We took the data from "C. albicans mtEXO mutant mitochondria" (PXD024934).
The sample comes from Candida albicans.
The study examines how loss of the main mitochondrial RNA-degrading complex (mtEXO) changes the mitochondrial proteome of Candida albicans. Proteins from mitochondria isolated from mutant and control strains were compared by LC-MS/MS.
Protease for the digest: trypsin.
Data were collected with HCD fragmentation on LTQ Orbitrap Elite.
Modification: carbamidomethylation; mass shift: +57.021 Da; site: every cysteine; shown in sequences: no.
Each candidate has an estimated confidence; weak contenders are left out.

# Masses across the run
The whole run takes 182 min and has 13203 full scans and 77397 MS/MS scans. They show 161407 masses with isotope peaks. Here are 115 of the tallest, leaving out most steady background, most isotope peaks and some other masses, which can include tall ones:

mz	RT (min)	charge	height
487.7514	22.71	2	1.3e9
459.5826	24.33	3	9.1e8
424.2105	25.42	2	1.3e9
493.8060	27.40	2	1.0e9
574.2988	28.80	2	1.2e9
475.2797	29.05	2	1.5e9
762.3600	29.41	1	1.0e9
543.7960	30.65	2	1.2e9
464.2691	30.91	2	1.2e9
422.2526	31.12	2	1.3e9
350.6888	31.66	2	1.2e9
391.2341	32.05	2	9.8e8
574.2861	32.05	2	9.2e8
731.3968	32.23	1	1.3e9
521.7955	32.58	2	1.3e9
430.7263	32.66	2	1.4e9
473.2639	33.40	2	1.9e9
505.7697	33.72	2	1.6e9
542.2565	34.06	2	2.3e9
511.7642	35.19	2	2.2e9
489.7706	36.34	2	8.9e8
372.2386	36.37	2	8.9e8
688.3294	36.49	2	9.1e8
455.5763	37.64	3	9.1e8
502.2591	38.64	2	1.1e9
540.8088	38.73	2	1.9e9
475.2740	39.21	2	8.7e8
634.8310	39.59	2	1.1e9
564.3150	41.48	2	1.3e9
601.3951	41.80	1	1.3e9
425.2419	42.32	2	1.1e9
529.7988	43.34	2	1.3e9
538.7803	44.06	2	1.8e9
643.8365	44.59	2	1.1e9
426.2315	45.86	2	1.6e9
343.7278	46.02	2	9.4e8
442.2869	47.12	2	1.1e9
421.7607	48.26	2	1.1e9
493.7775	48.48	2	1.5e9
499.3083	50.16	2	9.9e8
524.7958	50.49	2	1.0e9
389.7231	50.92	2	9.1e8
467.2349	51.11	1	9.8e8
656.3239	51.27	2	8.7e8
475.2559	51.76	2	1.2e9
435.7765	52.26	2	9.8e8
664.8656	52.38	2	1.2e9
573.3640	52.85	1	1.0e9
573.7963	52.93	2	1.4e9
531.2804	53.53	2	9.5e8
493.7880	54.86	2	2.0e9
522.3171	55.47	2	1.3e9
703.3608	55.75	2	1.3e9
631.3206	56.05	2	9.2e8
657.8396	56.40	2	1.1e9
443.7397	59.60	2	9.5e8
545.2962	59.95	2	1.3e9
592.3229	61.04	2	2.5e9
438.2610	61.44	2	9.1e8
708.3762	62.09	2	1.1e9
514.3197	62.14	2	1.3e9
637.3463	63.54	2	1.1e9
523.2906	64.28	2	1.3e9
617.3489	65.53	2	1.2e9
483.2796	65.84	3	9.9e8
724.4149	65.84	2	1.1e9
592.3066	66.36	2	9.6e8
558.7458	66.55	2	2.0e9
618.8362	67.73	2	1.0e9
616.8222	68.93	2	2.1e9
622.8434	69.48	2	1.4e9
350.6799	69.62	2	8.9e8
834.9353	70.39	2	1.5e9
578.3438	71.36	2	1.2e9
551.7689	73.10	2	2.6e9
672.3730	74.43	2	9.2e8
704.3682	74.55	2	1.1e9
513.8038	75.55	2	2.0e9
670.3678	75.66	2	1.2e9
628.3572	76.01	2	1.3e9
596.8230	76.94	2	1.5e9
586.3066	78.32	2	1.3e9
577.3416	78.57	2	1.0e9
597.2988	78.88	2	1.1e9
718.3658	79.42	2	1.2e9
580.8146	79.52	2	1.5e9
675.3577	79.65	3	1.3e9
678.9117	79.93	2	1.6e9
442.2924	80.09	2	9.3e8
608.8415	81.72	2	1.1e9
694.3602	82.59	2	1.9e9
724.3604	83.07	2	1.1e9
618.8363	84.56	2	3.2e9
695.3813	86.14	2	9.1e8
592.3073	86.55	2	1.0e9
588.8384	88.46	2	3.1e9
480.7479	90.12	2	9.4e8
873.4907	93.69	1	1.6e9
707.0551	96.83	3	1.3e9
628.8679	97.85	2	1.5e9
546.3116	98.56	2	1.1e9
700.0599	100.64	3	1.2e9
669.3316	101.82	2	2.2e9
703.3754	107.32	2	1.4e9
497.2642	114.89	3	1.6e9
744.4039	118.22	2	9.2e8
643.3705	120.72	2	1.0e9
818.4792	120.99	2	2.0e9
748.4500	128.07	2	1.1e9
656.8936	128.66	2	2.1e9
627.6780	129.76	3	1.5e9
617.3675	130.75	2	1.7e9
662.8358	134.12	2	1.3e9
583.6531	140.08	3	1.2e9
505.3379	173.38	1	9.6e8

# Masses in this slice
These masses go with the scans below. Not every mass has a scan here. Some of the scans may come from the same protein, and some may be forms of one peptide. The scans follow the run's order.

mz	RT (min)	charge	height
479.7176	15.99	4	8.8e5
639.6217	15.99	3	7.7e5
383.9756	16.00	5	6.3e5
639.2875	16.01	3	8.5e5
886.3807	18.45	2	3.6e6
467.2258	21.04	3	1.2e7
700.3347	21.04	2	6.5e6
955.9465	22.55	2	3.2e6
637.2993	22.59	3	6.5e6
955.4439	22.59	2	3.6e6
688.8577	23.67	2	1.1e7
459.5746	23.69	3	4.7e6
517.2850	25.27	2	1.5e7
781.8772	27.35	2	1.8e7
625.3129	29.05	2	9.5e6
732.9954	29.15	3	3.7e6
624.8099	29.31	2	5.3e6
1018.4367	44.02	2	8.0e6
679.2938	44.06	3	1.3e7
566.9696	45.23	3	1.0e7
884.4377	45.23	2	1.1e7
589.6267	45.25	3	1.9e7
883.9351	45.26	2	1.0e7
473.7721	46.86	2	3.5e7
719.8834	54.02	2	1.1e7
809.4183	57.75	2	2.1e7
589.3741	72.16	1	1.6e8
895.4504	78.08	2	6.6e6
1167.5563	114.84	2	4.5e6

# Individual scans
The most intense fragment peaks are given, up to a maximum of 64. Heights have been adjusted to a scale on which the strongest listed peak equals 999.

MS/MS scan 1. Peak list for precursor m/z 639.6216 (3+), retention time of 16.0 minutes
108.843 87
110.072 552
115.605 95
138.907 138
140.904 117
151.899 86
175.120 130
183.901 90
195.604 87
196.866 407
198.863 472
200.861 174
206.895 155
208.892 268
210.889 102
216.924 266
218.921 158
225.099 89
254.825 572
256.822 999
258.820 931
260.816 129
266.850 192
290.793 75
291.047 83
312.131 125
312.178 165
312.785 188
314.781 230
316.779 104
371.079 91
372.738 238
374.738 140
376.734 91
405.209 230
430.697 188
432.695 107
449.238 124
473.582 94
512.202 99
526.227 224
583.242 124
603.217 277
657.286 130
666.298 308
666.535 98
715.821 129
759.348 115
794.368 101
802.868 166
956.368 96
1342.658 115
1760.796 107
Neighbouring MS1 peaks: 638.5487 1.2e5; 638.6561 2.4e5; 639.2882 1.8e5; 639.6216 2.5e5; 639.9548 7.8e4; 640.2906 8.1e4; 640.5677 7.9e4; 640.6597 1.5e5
Peak assignments: 110.072 (imm(H)), 175.120 (y1), 312.131 (b3), 312.178 (y2), 449.238 (y3), 657.286 (y12-H2O++), 666.298 (y12++), 759.348 (y14++), 802.868 (y15++)
Proposed sequence: SSHSSVPSSASDSHNHHR via the M+1 peak
ID confidence: very likely

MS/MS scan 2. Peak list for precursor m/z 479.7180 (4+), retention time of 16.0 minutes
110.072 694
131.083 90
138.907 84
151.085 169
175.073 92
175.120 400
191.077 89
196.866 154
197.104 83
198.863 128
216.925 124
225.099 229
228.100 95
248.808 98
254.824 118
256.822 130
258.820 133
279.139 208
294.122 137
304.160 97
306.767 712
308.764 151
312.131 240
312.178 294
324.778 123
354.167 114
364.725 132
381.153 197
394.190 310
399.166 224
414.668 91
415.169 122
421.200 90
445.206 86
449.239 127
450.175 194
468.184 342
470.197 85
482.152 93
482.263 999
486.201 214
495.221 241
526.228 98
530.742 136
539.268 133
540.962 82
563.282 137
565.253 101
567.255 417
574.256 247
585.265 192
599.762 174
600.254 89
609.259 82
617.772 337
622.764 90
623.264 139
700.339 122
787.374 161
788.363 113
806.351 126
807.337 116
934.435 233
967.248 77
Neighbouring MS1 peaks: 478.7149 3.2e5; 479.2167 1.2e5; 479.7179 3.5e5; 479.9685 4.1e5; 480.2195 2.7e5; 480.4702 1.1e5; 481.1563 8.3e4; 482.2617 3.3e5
Peak assignments: 110.072 (imm(H)), 175.073 (b2), 175.120 (y1), 197.104 (internal SH-CO), 225.099 (internal SH), 294.122 (b3-H2O), 312.131 (b3), 312.178 (y2), 381.153 (b4-H2O), 394.190 (y6++), 399.166 (b4), 449.239 (y3), 468.184 (b5-H2O), 486.201 (b5), 495.221 (y8++), 526.228 (internal HNHH), 530.742 (y9++), 563.282 (y4), 567.255 (b6-H2O), 574.256 (y10++), 585.265 (b6), 599.762 (b13-H2O++), 609.259 (y11-NH3++), 617.772 (y11++), 700.339 (y5), 787.374 (y6)
Proposed sequence: SSHSSVPSSASDSHNHHR
ID confidence: near certain

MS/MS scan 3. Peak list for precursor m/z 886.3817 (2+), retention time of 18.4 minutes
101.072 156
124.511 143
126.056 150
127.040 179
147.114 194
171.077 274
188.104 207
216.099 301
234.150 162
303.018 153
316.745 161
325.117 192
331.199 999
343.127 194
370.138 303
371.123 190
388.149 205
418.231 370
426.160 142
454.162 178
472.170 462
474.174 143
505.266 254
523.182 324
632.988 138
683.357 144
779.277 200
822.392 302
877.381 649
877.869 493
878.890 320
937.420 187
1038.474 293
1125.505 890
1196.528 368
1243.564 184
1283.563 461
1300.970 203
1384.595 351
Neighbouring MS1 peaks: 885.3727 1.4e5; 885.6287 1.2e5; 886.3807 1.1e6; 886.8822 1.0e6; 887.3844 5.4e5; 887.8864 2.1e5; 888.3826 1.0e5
Peak assignments: 101.072 (a1), 147.114 (y1), 188.104 (a2), 216.099 (b2), 234.150 (y2), 331.199 (y3), 370.138 (b4-H2O), 371.123 (b4-NH3), 388.149 (b4), 418.231 (y4), 472.170 (b5-NH3), 505.266 (y5), 822.392 (y8), 877.381 (p-H2O++), 877.869 (p-NH3++), 937.420 (y9), 1038.474 (y10), 1125.505 (y11), 1196.528 (y12), 1283.563 (y13), 1384.595 (y14)
Proposed sequence: QSGDTSASTDSETSSPSK
ID confidence: near certain

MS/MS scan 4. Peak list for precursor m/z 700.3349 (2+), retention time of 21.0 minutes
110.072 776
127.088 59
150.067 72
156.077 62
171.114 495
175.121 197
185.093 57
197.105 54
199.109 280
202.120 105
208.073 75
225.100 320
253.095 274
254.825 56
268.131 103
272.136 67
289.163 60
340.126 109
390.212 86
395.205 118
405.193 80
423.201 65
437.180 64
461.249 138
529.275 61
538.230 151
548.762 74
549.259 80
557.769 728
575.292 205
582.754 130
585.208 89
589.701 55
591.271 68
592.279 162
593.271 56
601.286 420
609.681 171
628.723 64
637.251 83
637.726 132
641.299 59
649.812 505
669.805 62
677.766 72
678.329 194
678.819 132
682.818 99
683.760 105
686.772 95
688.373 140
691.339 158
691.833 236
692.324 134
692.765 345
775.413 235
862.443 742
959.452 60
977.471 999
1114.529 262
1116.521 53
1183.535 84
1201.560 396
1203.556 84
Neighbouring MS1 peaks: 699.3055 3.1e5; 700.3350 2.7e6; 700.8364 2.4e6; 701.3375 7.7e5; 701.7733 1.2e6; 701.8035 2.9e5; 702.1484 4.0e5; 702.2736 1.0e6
Peak assignments: 110.072 (imm(H)), 171.114 (a2), 175.121 (y1), 185.093 (internal PS), 197.105 (internal SH-CO), 199.109 (b2), 225.100 (internal SH), 253.095 (internal HD), 268.131 (b3-H2O), 272.136 (y2-NH3), 289.163 (y2), 340.126 (internal SHD), 390.212 (y3), 395.205 (a4), 405.193 (b4-H2O), 423.201 (b4), 437.180 (internal PSHD), 461.249 (y4), 538.230 (b5), 548.762 (y10-H2O++), 549.259 (y10-NH3++), 557.769 (y10++), 575.292 (y5), 592.279 (y11-H2O++), 601.286 (y11++), 641.299 (y12-NH3++), 649.812 (y12++), 688.373 (y6), 775.413 (y7), 862.443 (y8), 959.452 (y9-H2O), 977.471 (y9), 1114.529 (y10), 1201.560 (y11)
Proposed sequence: TPSHDSSLNATNR
ID confidence: near certain

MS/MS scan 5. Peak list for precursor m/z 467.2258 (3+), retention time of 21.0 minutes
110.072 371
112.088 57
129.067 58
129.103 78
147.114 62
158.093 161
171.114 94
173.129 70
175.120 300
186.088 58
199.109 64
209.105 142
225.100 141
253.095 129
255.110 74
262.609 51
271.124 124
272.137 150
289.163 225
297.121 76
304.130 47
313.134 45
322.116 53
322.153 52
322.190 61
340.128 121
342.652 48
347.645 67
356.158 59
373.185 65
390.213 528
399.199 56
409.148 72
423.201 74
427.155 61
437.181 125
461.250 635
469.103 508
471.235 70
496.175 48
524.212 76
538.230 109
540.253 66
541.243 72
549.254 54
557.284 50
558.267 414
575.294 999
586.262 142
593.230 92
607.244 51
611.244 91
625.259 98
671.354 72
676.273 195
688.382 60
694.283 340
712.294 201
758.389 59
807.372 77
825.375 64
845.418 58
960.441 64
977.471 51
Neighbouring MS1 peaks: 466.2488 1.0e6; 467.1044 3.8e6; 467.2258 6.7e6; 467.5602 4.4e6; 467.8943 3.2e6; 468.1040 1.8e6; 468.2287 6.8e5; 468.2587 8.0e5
Same neutral mass as scan 4, in a different charge state and at about the same time. Shared peaks include that scan's b5, y1, y2, y3, y4, y5, y6 and y9.
Peak assignments: 110.072 (imm(H)), 112.088 (imm(R-NH3)), 158.093 (y1-NH3), 171.114 (a2), 175.120 (y1), 186.088 (internal NA), 199.109 (b2), 225.100 (internal SH), 253.095 (internal HD), 272.137 (y2-NH3), 289.163 (y2), 304.130 (b6-H2O++), 313.134 (b6++), 322.116 (internal SHD-H2O), 322.153 (internal PSH), 340.128 (internal SHD), 347.645 (b7-H2O++), 373.185 (y3-NH3), 390.213 (y3), 423.201 (b4), 437.181 (internal PSHD), 461.250 (y4), 524.212 (internal PSHDS), 538.230 (b5), 549.254 (y10-NH3++), 557.284 (y5-H2O), 558.267 (y5-NH3), 575.294 (y5), 611.244 (internal PSHDSS), 625.259 (b6), 671.354 (y6-NH3), 688.382 (y6), 694.283 (b7-H2O), 712.294 (b7), 758.389 (y7-NH3), 807.372 (b8-H2O), 825.375 (b8), 845.418 (y8-NH3), 960.441 (y9-NH3), 977.471 (y9)
Proposed sequence: TPSHDSSLNATNR
ID confidence: near certain

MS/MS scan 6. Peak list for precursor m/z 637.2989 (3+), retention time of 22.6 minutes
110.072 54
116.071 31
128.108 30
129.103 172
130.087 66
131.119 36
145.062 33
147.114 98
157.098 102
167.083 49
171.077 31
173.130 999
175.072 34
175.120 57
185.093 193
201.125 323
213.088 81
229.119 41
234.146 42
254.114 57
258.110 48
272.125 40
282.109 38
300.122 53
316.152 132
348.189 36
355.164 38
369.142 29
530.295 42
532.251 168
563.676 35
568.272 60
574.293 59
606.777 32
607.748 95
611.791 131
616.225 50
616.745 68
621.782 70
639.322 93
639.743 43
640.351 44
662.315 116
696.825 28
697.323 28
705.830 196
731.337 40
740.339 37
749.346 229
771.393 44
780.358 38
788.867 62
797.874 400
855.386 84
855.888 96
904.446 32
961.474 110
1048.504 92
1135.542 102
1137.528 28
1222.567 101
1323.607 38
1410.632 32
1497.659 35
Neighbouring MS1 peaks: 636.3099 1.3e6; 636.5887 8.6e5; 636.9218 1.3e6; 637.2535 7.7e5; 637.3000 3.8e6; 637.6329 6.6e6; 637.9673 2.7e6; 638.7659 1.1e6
Peak assignments: 129.103 (y1-H2O), 130.087 (y1-NH3), 145.062 (internal SG), 147.114 (y1), 157.098 (internal PS-CO), 167.083 (internal PS-H2O), 173.130 (a2), 175.072 (internal SS), 185.093 (internal PS), 201.125 (b2), 213.088 (internal DP), 229.119 (internal LD), 234.146 (y2), 254.114 (internal PSS-H2O), 272.125 (internal PSS), 282.109 (internal DPS-H2O), 300.122 (internal DPS), 316.152 (b3), 348.189 (y3), 532.251 (y16+++), 568.272 (y11++), 574.293 (y5), 611.791 (y12++), 662.315 (y13++), 696.825 (y14-H2O++), 697.323 (y14-NH3++), 705.830 (y14++), 740.339 (y15-H2O++), 749.346 (y15++), 788.867 (y16-H2O++), 797.874 (y16++), 855.386 (y17++), 855.888 (y17++ isotope), 904.446 (y8), 961.474 (y9), 1048.504 (y10), 1135.542 (y11), 1222.567 (y12), 1323.607 (y13)
Proposed sequence: SLDPSSTSSSGSSRPENSK
ID confidence: near certain

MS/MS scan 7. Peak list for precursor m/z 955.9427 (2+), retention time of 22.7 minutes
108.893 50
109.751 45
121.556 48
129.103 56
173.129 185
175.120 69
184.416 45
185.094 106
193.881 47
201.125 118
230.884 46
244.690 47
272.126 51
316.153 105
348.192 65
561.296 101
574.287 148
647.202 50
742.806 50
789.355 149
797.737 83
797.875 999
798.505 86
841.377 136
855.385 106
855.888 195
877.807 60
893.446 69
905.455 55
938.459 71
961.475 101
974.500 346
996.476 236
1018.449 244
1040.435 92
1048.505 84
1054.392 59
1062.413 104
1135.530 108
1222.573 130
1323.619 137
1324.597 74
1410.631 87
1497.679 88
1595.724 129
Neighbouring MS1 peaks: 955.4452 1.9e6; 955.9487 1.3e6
Peak assignments: 129.103 (y1-H2O), 173.129 (a2), 185.094 (internal PS), 201.125 (b2), 272.126 (internal PSS), 316.153 (b3), 348.192 (y3), 574.287 (y5), 789.355 (y16-NH3++), 797.875 (y16++), 855.385 (y17++), 855.888 (y17++ isotope), 961.475 (y9), 1048.505 (y10), 1135.530 (y11), 1222.573 (y12), 1323.619 (y13), 1497.679 (y15)
Proposed sequence: SLDPSSTSSSGSSRPENSK via the M+1 peak
ID confidence: near certain

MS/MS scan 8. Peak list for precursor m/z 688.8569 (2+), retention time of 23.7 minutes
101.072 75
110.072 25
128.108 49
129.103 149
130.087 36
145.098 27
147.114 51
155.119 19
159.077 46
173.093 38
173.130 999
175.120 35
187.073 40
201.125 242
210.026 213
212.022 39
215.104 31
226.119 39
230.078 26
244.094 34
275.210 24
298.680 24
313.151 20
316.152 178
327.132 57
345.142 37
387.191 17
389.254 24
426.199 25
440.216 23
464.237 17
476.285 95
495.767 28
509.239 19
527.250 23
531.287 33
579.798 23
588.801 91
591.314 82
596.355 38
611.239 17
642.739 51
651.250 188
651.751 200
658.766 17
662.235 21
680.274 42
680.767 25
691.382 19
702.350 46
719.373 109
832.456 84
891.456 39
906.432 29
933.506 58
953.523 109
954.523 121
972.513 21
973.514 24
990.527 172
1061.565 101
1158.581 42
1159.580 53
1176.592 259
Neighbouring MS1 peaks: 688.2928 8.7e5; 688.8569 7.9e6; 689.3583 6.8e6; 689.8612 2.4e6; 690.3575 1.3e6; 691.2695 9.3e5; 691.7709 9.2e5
Peak assignments: 101.072 (imm(Q)), 129.103 (y1-H2O), 130.087 (y1-NH3), 147.114 (y1), 159.077 (internal GT), 173.130 (a2), 187.073 (internal DA), 201.125 (b2), 215.104 (internal VD), 244.094 (internal QD), 275.210 (y2), 316.152 (b3), 345.142 (internal DAGT), 387.191 (b4), 389.254 (y3), 426.199 (b5-H2O), 476.285 (y4), 495.767 (y9++), 527.250 (b6-H2O), 531.287 (y10++), 579.798 (y11-H2O++), 588.801 (y11++), 591.314 (y5), 702.350 (y6-NH3), 719.373 (y6), 832.456 (y7), 933.506 (y8), 972.513 (y9-H2O), 973.514 (y9-H2O isotope), 990.527 (y9), 1061.565 (y10), 1158.581 (y11-H2O), 1159.580 (y11-H2O isotope), 1176.592 (y11)
Proposed sequence: TVDAGTIQDSNKK
ID confidence: near certain

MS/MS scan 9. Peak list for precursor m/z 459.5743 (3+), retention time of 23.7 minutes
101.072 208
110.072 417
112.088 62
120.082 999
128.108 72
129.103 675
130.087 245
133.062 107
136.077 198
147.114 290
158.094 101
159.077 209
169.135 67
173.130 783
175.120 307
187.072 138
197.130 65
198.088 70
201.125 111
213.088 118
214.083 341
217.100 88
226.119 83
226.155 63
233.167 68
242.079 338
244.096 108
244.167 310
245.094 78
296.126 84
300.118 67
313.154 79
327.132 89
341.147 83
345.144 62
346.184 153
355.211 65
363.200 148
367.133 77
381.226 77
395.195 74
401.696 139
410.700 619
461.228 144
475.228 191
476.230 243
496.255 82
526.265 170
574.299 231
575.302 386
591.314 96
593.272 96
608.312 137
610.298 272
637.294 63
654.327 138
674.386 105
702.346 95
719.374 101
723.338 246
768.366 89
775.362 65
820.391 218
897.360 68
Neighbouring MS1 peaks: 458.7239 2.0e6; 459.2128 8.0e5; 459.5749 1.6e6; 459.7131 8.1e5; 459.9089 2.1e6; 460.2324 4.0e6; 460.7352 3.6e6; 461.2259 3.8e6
The same neutral mass as scan 8, at another charge and at about the same time. Shared peaks include scan 8's b2, y1, y5 and y6.
Peak assignments: 101.072 (imm(Q)), 129.103 (y1-H2O), 130.087 (y1-NH3), 147.114 (y1), 173.130 (a2), 201.125 (b2), 591.314 (y5), 702.346 (y6-NH3), 719.374 (y6)
Proposed sequence: TVDAGTIQDSNKK
ID confidence: very likely

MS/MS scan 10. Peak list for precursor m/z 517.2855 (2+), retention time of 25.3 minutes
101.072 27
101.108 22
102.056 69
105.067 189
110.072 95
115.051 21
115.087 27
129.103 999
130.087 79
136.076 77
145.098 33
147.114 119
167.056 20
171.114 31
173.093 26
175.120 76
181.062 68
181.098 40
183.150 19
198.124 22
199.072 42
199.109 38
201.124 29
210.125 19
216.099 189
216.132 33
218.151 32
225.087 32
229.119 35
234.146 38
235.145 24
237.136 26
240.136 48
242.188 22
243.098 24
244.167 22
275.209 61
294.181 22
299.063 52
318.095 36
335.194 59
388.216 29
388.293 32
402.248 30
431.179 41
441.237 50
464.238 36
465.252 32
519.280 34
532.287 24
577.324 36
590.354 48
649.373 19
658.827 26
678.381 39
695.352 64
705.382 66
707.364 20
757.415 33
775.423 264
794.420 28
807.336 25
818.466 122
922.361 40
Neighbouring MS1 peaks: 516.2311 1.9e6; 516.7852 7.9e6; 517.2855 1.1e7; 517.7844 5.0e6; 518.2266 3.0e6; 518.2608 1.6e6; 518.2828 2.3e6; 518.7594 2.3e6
Peak assignments: 101.072 (imm(Q)), 101.108 (imm(K)), 129.103 (y1-H2O), 130.087 (y1-NH3), 147.114 (y1), 199.072 (b2-NH3), 216.099 (b2), 275.209 (y2), 388.293 (y3), 465.252 (y8-NH3++), 590.354 (y5), 705.382 (y6), 818.466 (y7)
Proposed sequence: SQLDSDLKK
ID confidence: very likely

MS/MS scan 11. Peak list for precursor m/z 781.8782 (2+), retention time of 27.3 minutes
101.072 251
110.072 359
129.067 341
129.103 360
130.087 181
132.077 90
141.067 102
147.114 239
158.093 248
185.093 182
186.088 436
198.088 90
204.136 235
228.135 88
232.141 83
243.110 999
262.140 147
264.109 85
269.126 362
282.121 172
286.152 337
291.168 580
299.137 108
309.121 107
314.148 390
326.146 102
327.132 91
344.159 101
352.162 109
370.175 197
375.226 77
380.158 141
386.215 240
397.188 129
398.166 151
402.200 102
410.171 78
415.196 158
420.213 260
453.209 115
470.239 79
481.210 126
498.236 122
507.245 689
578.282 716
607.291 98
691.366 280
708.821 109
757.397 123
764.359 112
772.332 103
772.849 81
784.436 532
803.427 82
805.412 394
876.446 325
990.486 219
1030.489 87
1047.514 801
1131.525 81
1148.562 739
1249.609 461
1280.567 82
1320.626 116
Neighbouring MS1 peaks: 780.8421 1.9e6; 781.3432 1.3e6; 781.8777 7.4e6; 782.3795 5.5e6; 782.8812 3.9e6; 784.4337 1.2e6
Peak assignments: 101.072 (a2), 129.067 (b2), 129.103 (y1-H2O), 130.087 (y1-NH3), 147.114 (y1), 158.093 (internal AN-CO), 186.088 (internal AN), 204.136 (y2), 228.135 (internal NL), 243.110 (b3), 286.152 (a4), 291.168 (y3), 314.148 (b4), 344.159 (internal TGNA), 397.188 (b5-H2O), 398.166 (b5-NH3), 402.200 (y4-H2O), 415.196 (b5), 420.213 (y4), 498.236 (b6-H2O), 507.245 (y5), 578.282 (y6), 691.366 (y7), 805.412 (y8), 876.446 (y9), 990.486 (y10), 1030.489 (y11-NH3), 1047.514 (y11), 1131.525 (y12-NH3), 1148.562 (y12), 1249.609 (y13)
Proposed sequence: GANATTGNANLASESGK
ID confidence: near certain

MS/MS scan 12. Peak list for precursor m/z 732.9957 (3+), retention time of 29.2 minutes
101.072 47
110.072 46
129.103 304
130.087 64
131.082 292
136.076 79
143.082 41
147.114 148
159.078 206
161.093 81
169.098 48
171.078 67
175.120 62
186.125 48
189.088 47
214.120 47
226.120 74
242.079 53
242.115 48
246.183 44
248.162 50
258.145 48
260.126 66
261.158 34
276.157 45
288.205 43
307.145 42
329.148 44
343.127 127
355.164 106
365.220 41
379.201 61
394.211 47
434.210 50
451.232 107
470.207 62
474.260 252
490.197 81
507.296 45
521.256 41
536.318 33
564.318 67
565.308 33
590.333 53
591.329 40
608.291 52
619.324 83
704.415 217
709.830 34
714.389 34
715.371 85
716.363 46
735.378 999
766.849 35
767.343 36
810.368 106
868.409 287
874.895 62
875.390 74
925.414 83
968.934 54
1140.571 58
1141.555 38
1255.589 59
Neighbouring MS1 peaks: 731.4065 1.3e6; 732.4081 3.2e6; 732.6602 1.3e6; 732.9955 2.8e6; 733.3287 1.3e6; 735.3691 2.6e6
Peak assignments: 129.103 (y1-H2O), 130.087 (y1-NH3), 131.082 (a2), 136.076 (imm(Y)), 147.114 (y1), 159.078 (b2), 242.115 (b3-H2O), 258.145 (y2-H2O), 260.126 (b3), 276.157 (y2), 329.148 (b4-H2O), 521.256 (y5), 608.291 (y6), 709.830 (y13++), 766.849 (y14++), 810.368 (y15++), 868.409 (y8), 874.895 (y16++), 875.390 (y16++ isotope), 925.414 (y17++), 968.934 (y18++), 1140.571 (y11), 1255.589 (y12)
Proposed sequence: SATSTESNYDSGKPYSSSAEK via the M+1 peak
ID confidence: near certain

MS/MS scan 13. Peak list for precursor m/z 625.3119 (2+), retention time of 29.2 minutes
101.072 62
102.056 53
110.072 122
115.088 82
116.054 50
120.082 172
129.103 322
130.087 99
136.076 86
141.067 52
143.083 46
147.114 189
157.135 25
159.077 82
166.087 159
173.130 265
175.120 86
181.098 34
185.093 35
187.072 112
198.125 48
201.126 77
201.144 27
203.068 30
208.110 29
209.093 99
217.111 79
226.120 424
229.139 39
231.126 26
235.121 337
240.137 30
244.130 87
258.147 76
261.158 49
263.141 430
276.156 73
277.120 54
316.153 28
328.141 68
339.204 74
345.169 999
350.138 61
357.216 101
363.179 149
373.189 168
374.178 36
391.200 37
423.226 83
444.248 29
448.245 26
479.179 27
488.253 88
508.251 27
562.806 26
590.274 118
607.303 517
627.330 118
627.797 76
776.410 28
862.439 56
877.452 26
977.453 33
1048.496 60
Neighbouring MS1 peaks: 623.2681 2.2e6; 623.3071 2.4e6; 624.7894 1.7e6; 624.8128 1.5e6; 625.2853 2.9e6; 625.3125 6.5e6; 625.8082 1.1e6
Peak assignments: 101.072 (imm(Q)), 129.103 (y1-H2O), 130.087 (y1-NH3), 147.114 (y1), 173.130 (a2), 201.126 (b2), 244.130 (y2-NH3), 261.158 (y2), 316.153 (b3), 862.439 (y8), 1048.496 (y10)
Proposed sequence: TVDAGTIQDSNK via the M+1 peak
ID confidence: likely

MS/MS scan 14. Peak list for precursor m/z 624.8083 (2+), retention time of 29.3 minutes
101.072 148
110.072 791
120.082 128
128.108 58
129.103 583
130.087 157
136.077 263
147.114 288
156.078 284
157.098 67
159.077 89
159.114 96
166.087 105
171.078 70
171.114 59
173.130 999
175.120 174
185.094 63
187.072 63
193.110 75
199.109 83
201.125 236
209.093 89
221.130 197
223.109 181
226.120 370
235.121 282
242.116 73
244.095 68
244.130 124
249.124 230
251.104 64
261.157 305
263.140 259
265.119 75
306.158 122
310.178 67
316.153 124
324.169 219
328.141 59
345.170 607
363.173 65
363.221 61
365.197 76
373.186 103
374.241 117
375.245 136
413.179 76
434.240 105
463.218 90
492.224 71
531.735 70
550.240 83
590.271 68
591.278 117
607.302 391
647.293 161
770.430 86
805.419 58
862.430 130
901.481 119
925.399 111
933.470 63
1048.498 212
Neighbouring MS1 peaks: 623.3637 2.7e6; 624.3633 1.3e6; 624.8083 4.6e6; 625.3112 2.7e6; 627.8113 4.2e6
Against scan 8, the neutral mass is about 128.10 Da lighter. Shared peaks include that scan's b2, b3 and y1. Shifted by that mass: scan 8's y3 to 261.157 (y2 here), y5 to 463.218 (y4 here), y6 to 591.278 (y5 here), y9 to 862.430 (y8 here), y10 to 933.470 (y9 here).
Peak assignments: 101.072 (imm(Q)), 129.103 (y1-H2O), 130.087 (y1-NH3), 147.114 (y1), 173.130 (a2), 201.125 (b2), 244.095 (internal DAG), 244.130 (y2-NH3), 261.157 (y2), 316.153 (b3), 463.218 (y4), 591.278 (y5), 862.430 (y8), 933.470 (y9), 1048.498 (y10)
Proposed sequence: TVDAGTIQDSNK
ID confidence: near certain

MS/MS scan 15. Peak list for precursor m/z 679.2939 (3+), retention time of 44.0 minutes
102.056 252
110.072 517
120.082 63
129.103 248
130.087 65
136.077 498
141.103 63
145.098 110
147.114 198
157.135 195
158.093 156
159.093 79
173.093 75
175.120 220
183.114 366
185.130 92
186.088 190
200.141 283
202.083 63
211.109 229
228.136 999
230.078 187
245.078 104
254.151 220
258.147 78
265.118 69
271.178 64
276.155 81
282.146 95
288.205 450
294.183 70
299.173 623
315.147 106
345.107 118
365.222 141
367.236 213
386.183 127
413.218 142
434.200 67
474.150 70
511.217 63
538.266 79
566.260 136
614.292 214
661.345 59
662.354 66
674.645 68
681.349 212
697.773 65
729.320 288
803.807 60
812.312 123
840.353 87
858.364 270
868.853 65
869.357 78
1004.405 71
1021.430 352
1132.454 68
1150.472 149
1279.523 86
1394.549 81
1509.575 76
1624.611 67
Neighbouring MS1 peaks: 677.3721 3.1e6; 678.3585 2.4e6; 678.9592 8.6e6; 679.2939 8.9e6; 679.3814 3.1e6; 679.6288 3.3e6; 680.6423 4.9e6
Peak assignments: 102.056 (imm(E)), 110.072 (imm(H)), 129.103 (y1-H2O), 130.087 (y1-NH3), 136.077 (imm(Y)), 147.114 (y1), 157.135 (internal AL-CO), 158.093 (internal NA-CO), 185.130 (internal AL), 186.088 (internal NA), 200.141 (a2), 202.083 (internal SN), 211.109 (b2-NH3), 228.136 (b2), 230.078 (internal ND), 245.078 (internal DE), 258.147 (y2-H2O), 271.178 (a3), 276.155 (y2), 282.146 (b3-NH3), 299.173 (b3), 345.107 (internal NDD), 413.218 (y3), 474.150 (internal NDDE), 511.217 (y8++), 614.292 (y5), 697.773 (y11++), 729.320 (y6), 812.312 (y13++), 840.353 (y7-H2O), 858.364 (y7), 868.853 (y14++), 869.357 (y14++ isotope), 1004.405 (y8-NH3), 1021.430 (y8), 1132.454 (y9-H2O), 1150.472 (y9), 1279.523 (y10), 1394.549 (y11), 1509.575 (y12)
Proposed sequence: LNALNDDEEYEDSNHEK via the M+1 peak
ID confidence: near certain

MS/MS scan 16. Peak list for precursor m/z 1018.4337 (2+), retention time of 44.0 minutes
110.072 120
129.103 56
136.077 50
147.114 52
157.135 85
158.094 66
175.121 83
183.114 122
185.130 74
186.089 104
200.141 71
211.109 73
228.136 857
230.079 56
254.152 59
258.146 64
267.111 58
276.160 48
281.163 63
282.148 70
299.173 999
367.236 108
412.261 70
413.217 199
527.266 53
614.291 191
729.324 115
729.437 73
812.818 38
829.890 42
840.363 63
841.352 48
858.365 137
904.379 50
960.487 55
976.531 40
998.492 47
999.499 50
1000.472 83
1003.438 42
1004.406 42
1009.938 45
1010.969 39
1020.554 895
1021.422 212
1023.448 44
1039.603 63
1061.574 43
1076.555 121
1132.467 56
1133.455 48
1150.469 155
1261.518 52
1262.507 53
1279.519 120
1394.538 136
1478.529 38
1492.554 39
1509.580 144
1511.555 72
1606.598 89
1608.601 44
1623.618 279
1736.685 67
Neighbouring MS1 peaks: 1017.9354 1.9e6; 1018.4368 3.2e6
Peak assignments: 110.072 (imm(H)), 129.103 (y1-H2O), 136.077 (imm(Y)), 147.114 (y1), 157.135 (internal AL-CO), 158.094 (internal NA-CO), 185.130 (internal AL), 186.089 (internal NA), 200.141 (a2), 211.109 (b2-NH3), 228.136 (b2), 230.079 (internal ND), 258.146 (y2-H2O), 267.111 (internal HE), 276.160 (y2), 281.163 (b3-H2O), 282.148 (b3-NH3), 299.173 (b3), 412.261 (b4), 413.217 (y3), 527.266 (y4), 614.291 (y5), 729.324 (y6), 840.363 (y7-H2O), 841.352 (y7-NH3), 858.365 (y7), 904.379 (y15++), 1003.438 (y8-H2O), 1004.406 (y8-NH3), 1021.422 (y8), 1132.467 (y9-H2O), 1133.455 (y9-NH3), 1150.469 (y9), 1261.518 (y10-H2O), 1262.507 (y10-NH3), 1279.519 (y10), 1394.538 (y11), 1492.554 (y12-NH3), 1509.580 (y12), 1606.598 (y13-NH3), 1623.618 (y13), 1736.685 (y14)
Proposed sequence: LNALNDDEEYEDSNHEK via the M+1 peak
ID confidence: near certain

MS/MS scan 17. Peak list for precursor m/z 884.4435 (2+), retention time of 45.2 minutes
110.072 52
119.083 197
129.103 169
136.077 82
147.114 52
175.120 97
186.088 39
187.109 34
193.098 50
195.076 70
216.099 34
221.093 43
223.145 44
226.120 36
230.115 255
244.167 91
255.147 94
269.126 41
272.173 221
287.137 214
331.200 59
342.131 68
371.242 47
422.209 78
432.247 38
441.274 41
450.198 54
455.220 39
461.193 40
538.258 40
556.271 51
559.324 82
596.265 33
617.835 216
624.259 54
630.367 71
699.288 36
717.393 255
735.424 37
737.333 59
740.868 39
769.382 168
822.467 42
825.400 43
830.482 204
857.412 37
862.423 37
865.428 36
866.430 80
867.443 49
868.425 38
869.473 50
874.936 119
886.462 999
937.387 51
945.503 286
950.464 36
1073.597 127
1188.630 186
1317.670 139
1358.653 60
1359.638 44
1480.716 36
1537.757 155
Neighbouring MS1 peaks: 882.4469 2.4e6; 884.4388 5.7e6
Peak assignments: 136.077 (imm(Y)), 175.120 (y1), 186.088 (internal QG), 193.098 (internal GY-CO), 221.093 (internal GY), 230.115 (b2), 255.147 (y2-NH3), 269.126 (b3-H2O), 272.173 (y2), 287.137 (b3), 371.242 (y3), 422.209 (a4), 450.198 (b4), 559.324 (y5), 596.265 (b11-NH3++), 630.367 (y6), 717.393 (y7), 740.868 (y13++), 769.382 (y14++), 830.482 (y8), 874.936 (p-H2O++), 937.387 (b8), 945.503 (y9), 1073.597 (y10), 1188.630 (y11), 1317.670 (y12), 1480.716 (y13), 1537.757 (y14)
Proposed sequence: TQGYEDKDISASTVPR via the M+1 peak
ID confidence: very likely

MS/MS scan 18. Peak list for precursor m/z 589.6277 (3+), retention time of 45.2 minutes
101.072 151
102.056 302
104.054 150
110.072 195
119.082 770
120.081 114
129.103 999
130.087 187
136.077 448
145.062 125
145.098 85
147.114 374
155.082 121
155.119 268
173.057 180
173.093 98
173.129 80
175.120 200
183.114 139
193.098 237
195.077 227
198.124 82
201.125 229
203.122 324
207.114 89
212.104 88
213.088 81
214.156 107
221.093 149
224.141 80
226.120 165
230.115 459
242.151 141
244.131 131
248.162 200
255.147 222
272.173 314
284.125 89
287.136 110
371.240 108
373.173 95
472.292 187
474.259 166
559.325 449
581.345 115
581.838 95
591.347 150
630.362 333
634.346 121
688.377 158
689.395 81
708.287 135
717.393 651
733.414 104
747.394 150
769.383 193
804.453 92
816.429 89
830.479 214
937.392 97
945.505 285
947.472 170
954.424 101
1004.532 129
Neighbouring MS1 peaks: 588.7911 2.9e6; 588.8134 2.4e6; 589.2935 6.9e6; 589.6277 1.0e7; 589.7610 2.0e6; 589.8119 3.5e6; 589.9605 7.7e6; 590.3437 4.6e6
Peak assignments: 101.072 (imm(Q)), 102.056 (imm(E)), 136.077 (imm(Y)), 175.120 (y1), 212.104 (b2-H2O), 213.088 (b2-NH3), 230.115 (b2), 255.147 (y2-NH3), 272.173 (y2), 287.136 (b3), 371.240 (y3), 373.173 (internal EDK), 472.292 (y4), 559.325 (y5), 630.362 (y6), 717.393 (y7), 769.383 (y14++), 830.479 (y8), 937.392 (b8), 945.505 (y9)
Proposed sequence: TQGYEDKDISASTVPR
ID confidence: near certain

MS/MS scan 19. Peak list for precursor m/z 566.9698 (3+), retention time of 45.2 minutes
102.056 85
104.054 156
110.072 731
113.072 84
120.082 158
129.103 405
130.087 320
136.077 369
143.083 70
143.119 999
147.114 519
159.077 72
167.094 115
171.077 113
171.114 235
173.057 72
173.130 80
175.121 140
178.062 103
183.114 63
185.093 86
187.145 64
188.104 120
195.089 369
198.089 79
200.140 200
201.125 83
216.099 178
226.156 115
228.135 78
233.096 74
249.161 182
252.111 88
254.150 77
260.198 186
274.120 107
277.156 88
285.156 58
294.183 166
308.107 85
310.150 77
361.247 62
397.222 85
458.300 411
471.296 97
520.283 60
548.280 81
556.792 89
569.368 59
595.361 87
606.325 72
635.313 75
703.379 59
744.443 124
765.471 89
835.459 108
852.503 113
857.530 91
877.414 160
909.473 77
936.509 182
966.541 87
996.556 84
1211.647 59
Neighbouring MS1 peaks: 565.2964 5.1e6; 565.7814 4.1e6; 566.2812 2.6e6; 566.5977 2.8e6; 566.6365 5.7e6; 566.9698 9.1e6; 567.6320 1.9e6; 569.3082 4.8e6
Peak assignments: 110.072 (imm(H)), 129.103 (y1-H2O), 130.087 (y1-NH3), 143.119 (a2), 147.114 (y1), 159.077 (internal TG), 171.114 (b2), 188.104 (internal NT-CO), 198.089 (internal NT-H2O), 200.140 (internal LN-CO), 216.099 (internal NT), 228.135 (internal LN), 260.198 (y2), 285.156 (b3), 361.247 (y3), 458.300 (y4), 595.361 (y5), 606.325 (y12++), 765.471 (y7), 852.503 (y8), 966.541 (y9), 1211.647 (y12)
Proposed sequence: GLNTTGSTNSGLHPTLK via the M+1 peak
ID confidence: near certain

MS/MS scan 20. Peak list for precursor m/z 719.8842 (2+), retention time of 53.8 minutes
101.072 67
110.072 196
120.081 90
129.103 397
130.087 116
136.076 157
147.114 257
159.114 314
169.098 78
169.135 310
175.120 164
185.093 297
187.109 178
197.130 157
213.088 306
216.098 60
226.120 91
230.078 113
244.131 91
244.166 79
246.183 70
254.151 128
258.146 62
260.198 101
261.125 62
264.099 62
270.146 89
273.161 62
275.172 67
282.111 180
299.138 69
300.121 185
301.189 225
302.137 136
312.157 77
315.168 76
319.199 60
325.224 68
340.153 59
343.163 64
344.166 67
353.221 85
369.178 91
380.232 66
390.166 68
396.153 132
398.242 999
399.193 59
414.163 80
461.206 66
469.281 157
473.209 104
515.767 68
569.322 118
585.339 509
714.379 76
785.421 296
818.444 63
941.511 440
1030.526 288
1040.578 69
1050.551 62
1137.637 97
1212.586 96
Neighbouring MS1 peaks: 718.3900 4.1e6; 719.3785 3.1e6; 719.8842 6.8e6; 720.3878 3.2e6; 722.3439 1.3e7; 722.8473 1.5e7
Peak assignments: 101.072 (imm(Q)), 129.103 (y1-H2O), 130.087 (y1-NH3), 147.114 (y1), 159.114 (a2), 169.098 (b2-H2O), 187.109 (b2), 254.151 (internal PVG), 258.146 (y2-NH3), 275.172 (y2), 302.137 (b3), 312.157 (internal VDP), 353.221 (internal PVGV), 369.178 (internal DPVG), 399.193 (b4), 569.322 (y12++), 585.339 (y6), 714.379 (y7), 785.421 (y8), 941.511 (y10), 1040.578 (y11), 1137.637 (y12)
Proposed sequence: SVDPVGVAEPGGVQK
ID confidence: near certain

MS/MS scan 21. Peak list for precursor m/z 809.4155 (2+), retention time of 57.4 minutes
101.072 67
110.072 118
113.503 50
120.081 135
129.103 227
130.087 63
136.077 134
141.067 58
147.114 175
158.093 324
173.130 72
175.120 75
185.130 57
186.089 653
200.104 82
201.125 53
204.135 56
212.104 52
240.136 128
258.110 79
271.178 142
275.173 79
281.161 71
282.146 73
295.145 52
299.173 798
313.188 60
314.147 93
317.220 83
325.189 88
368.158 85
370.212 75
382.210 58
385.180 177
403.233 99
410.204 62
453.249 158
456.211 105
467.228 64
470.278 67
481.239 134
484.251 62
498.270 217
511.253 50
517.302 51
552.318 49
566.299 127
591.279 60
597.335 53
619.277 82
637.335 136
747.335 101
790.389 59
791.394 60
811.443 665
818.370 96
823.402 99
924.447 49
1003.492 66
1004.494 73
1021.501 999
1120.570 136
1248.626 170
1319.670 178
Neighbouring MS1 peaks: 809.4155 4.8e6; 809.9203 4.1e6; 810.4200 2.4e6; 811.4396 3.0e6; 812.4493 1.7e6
Peak assignments: 101.072 (imm(Q)), 129.103 (y1-H2O), 130.087 (y1-NH3), 136.077 (imm(Y)), 147.114 (y1), 158.093 (a2), 185.130 (internal AI), 186.089 (b2), 200.104 (internal QA), 204.135 (y2), 258.110 (internal GEA), 271.178 (a3), 275.173 (y3), 281.161 (b3-H2O), 282.146 (b3-NH3), 299.173 (b3), 313.188 (internal AIAG), 325.189 (internal GAVP), 370.212 (b4), 403.233 (y4), 410.204 (b5-NH3), 456.211 (internal PTGEA), 470.278 (a6), 481.239 (b6-NH3), 498.270 (b6), 511.253 (y10++), 566.299 (y5), 597.335 (b7), 619.277 (internal PTGEAY), 637.335 (y6), 823.402 (y8), 924.447 (y9), 1003.492 (y10-H2O), 1004.494 (y10-H2O isotope), 1021.501 (y10), 1120.570 (y11), 1248.626 (y13), 1319.670 (y14)
Proposed sequence: NAIAGAVPTGEAYQAGK
ID confidence: very likely

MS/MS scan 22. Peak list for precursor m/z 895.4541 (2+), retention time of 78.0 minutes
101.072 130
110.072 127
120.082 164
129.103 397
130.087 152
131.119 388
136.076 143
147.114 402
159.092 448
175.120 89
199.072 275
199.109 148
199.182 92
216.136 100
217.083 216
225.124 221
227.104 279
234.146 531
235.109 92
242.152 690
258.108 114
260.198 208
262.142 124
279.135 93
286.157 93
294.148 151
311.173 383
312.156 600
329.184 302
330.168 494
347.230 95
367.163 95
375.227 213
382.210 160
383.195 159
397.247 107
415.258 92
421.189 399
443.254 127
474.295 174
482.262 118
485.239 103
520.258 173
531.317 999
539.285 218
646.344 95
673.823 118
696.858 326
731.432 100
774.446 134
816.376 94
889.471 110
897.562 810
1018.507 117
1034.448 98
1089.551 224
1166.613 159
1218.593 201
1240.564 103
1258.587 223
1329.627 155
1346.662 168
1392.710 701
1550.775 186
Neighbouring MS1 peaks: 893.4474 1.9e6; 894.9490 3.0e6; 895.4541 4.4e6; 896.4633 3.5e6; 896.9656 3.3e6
Peak assignments: 101.072 (imm(Q)), 129.103 (y1-H2O), 130.087 (y1-NH3), 147.114 (y1), 199.072 (b2-H2O), 216.136 (y2-H2O), 217.083 (b2), 234.146 (y2), 312.156 (b3-H2O), 330.168 (b3), 347.230 (y3), 415.258 (a4), 443.254 (b4), 531.317 (y5), 646.344 (y6), 673.823 (y12++), 774.446 (y7), 889.471 (y8), 1018.507 (y9), 1089.551 (y10), 1218.593 (y11), 1240.564 (b11-H2O), 1258.587 (b11), 1329.627 (y12-NH3), 1346.662 (y12)
Proposed sequence: ESLIQEAEDKDPSISK via the M+1 peak
ID confidence: near certain

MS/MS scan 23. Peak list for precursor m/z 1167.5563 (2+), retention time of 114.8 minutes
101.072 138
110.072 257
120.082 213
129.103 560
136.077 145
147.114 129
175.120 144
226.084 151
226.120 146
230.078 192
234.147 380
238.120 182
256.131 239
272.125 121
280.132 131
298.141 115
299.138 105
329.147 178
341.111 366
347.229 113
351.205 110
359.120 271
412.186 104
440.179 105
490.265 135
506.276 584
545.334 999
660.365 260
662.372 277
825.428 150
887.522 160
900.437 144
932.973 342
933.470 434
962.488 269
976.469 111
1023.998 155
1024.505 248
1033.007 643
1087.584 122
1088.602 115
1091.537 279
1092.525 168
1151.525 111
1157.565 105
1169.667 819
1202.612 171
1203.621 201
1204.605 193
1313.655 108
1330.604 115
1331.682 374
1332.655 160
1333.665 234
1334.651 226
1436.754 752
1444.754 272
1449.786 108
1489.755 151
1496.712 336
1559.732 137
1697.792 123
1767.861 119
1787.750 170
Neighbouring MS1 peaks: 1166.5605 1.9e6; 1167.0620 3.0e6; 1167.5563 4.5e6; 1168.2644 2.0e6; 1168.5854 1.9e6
Peak assignments: 129.103 (y1-H2O), 147.114 (y1), 226.084 (b2-H2O), 234.147 (y2), 329.147 (internal NDV), 341.111 (b3-H2O), 347.229 (y3), 359.120 (b3), 440.179 (b4-H2O), 545.334 (y5), 660.365 (y6), 887.522 (y8), 1087.584 (y10), 1157.565 (p-H2O++), 1202.612 (y11), 1203.621 (y11 isotope), 1313.655 (y12-H2O), 1331.682 (y12), 1444.754 (y13), 1787.750 (b16)
Proposed sequence: ENDVDDSLIEDAEKVDPTISK via the M+2 peak
ID confidence: very likely

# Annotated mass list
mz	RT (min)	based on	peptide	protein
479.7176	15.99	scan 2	SSHSSVPSSASDSHNHHR	Uncharacterized protein (A0A1D8PF42)
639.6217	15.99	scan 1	SSHSSVPSSASDSHNHHR via the M+1 peak	Uncharacterized protein (A0A1D8PF42)
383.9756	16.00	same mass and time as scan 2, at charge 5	SSHSSVPSSASDSHNHHR	Uncharacterized protein (A0A1D8PF42)
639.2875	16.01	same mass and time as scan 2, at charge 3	SSHSSVPSSASDSHNHHR	Uncharacterized protein (A0A1D8PF42)
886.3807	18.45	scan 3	QSGDTSASTDSETSSPSK	Uncharacterized protein (A0A1D8PF42)
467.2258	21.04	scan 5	TPSHDSSLNATNR	Uncharacterized protein (A0A1D8PF42)
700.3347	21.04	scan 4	TPSHDSSLNATNR	Uncharacterized protein (A0A1D8PF42)
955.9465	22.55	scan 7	SLDPSSTSSSGSSRPENSK via the M+1 peak	Uncharacterized protein (A0A1D8PF42)
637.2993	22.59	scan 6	SLDPSSTSSSGSSRPENSK	Uncharacterized protein (A0A1D8PF42)
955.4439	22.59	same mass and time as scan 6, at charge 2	SLDPSSTSSSGSSRPENSK	Uncharacterized protein (A0A1D8PF42)
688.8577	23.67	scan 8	TVDAGTIQDSNKK	Uncharacterized protein (A0A1D8PF42)
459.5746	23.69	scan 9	TVDAGTIQDSNKK	Uncharacterized protein (A0A1D8PF42)
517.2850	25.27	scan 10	SQLDSDLKK	Uncharacterized protein (A0A1D8PF42)
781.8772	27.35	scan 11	GANATTGNANLASESGK	Uncharacterized protein (A0A1D8PF42)
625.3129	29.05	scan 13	TVDAGTIQDSNK via the M+1 peak (uncertain)	Uncharacterized protein (A0A1D8PF42), if the peptide is right
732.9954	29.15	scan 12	SATSTESNYDSGKPYSSSAEK via the M+1 peak	Uncharacterized protein (A0A1D8PF42)
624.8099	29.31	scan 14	TVDAGTIQDSNK	Uncharacterized protein (A0A1D8PF42)
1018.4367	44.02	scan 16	LNALNDDEEYEDSNHEK via the M+1 peak	Uncharacterized protein (A0A1D8PF42)
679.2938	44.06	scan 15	LNALNDDEEYEDSNHEK via the M+1 peak	Uncharacterized protein (A0A1D8PF42)
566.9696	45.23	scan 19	GLNTTGSTNSGLHPTLK via the M+1 peak	Uncharacterized protein (A0A1D8PF42)
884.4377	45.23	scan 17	TQGYEDKDISASTVPR via the M+1 peak	Uncharacterized protein (A0A1D8PF42)
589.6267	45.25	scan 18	TQGYEDKDISASTVPR	Uncharacterized protein (A0A1D8PF42)
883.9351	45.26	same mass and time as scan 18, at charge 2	TQGYEDKDISASTVPR	Uncharacterized protein (A0A1D8PF42)
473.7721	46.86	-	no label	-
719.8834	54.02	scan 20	SVDPVGVAEPGGVQK	Uncharacterized protein (A0A1D8PF42)
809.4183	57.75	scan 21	NAIAGAVPTGEAYQAGK	Uncharacterized protein (A0A1D8PF42)
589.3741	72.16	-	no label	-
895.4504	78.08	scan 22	ESLIQEAEDKDPSISK via the M+1 peak	Uncharacterized protein (A0A1D8PF42)
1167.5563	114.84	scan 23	ENDVDDSLIEDAEKVDPTISK via the M+2 peak	Uncharacterized protein (A0A1D8PF42)

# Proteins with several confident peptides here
- Scans 1, 2, 3, 4, 5, 6, 7, 8, 9, 10, 11, 12, 14, 15, 16, 17, 18, 19, 20, 21, 22 and 23: 16 peptides of Uncharacterized protein (CAALFM_C111200WA, A0A1D8PF42). These scans cover residues 686-704, 730-746, 798-814, 839-854, 876-893, 918-938, 993-1008, 1074-1090, 1192-1225, 1434-1448, 1470-1482, 1580-1588, 1600-1617 and 1726-1742 of its 2551 residues. Scan 13 may belong here too.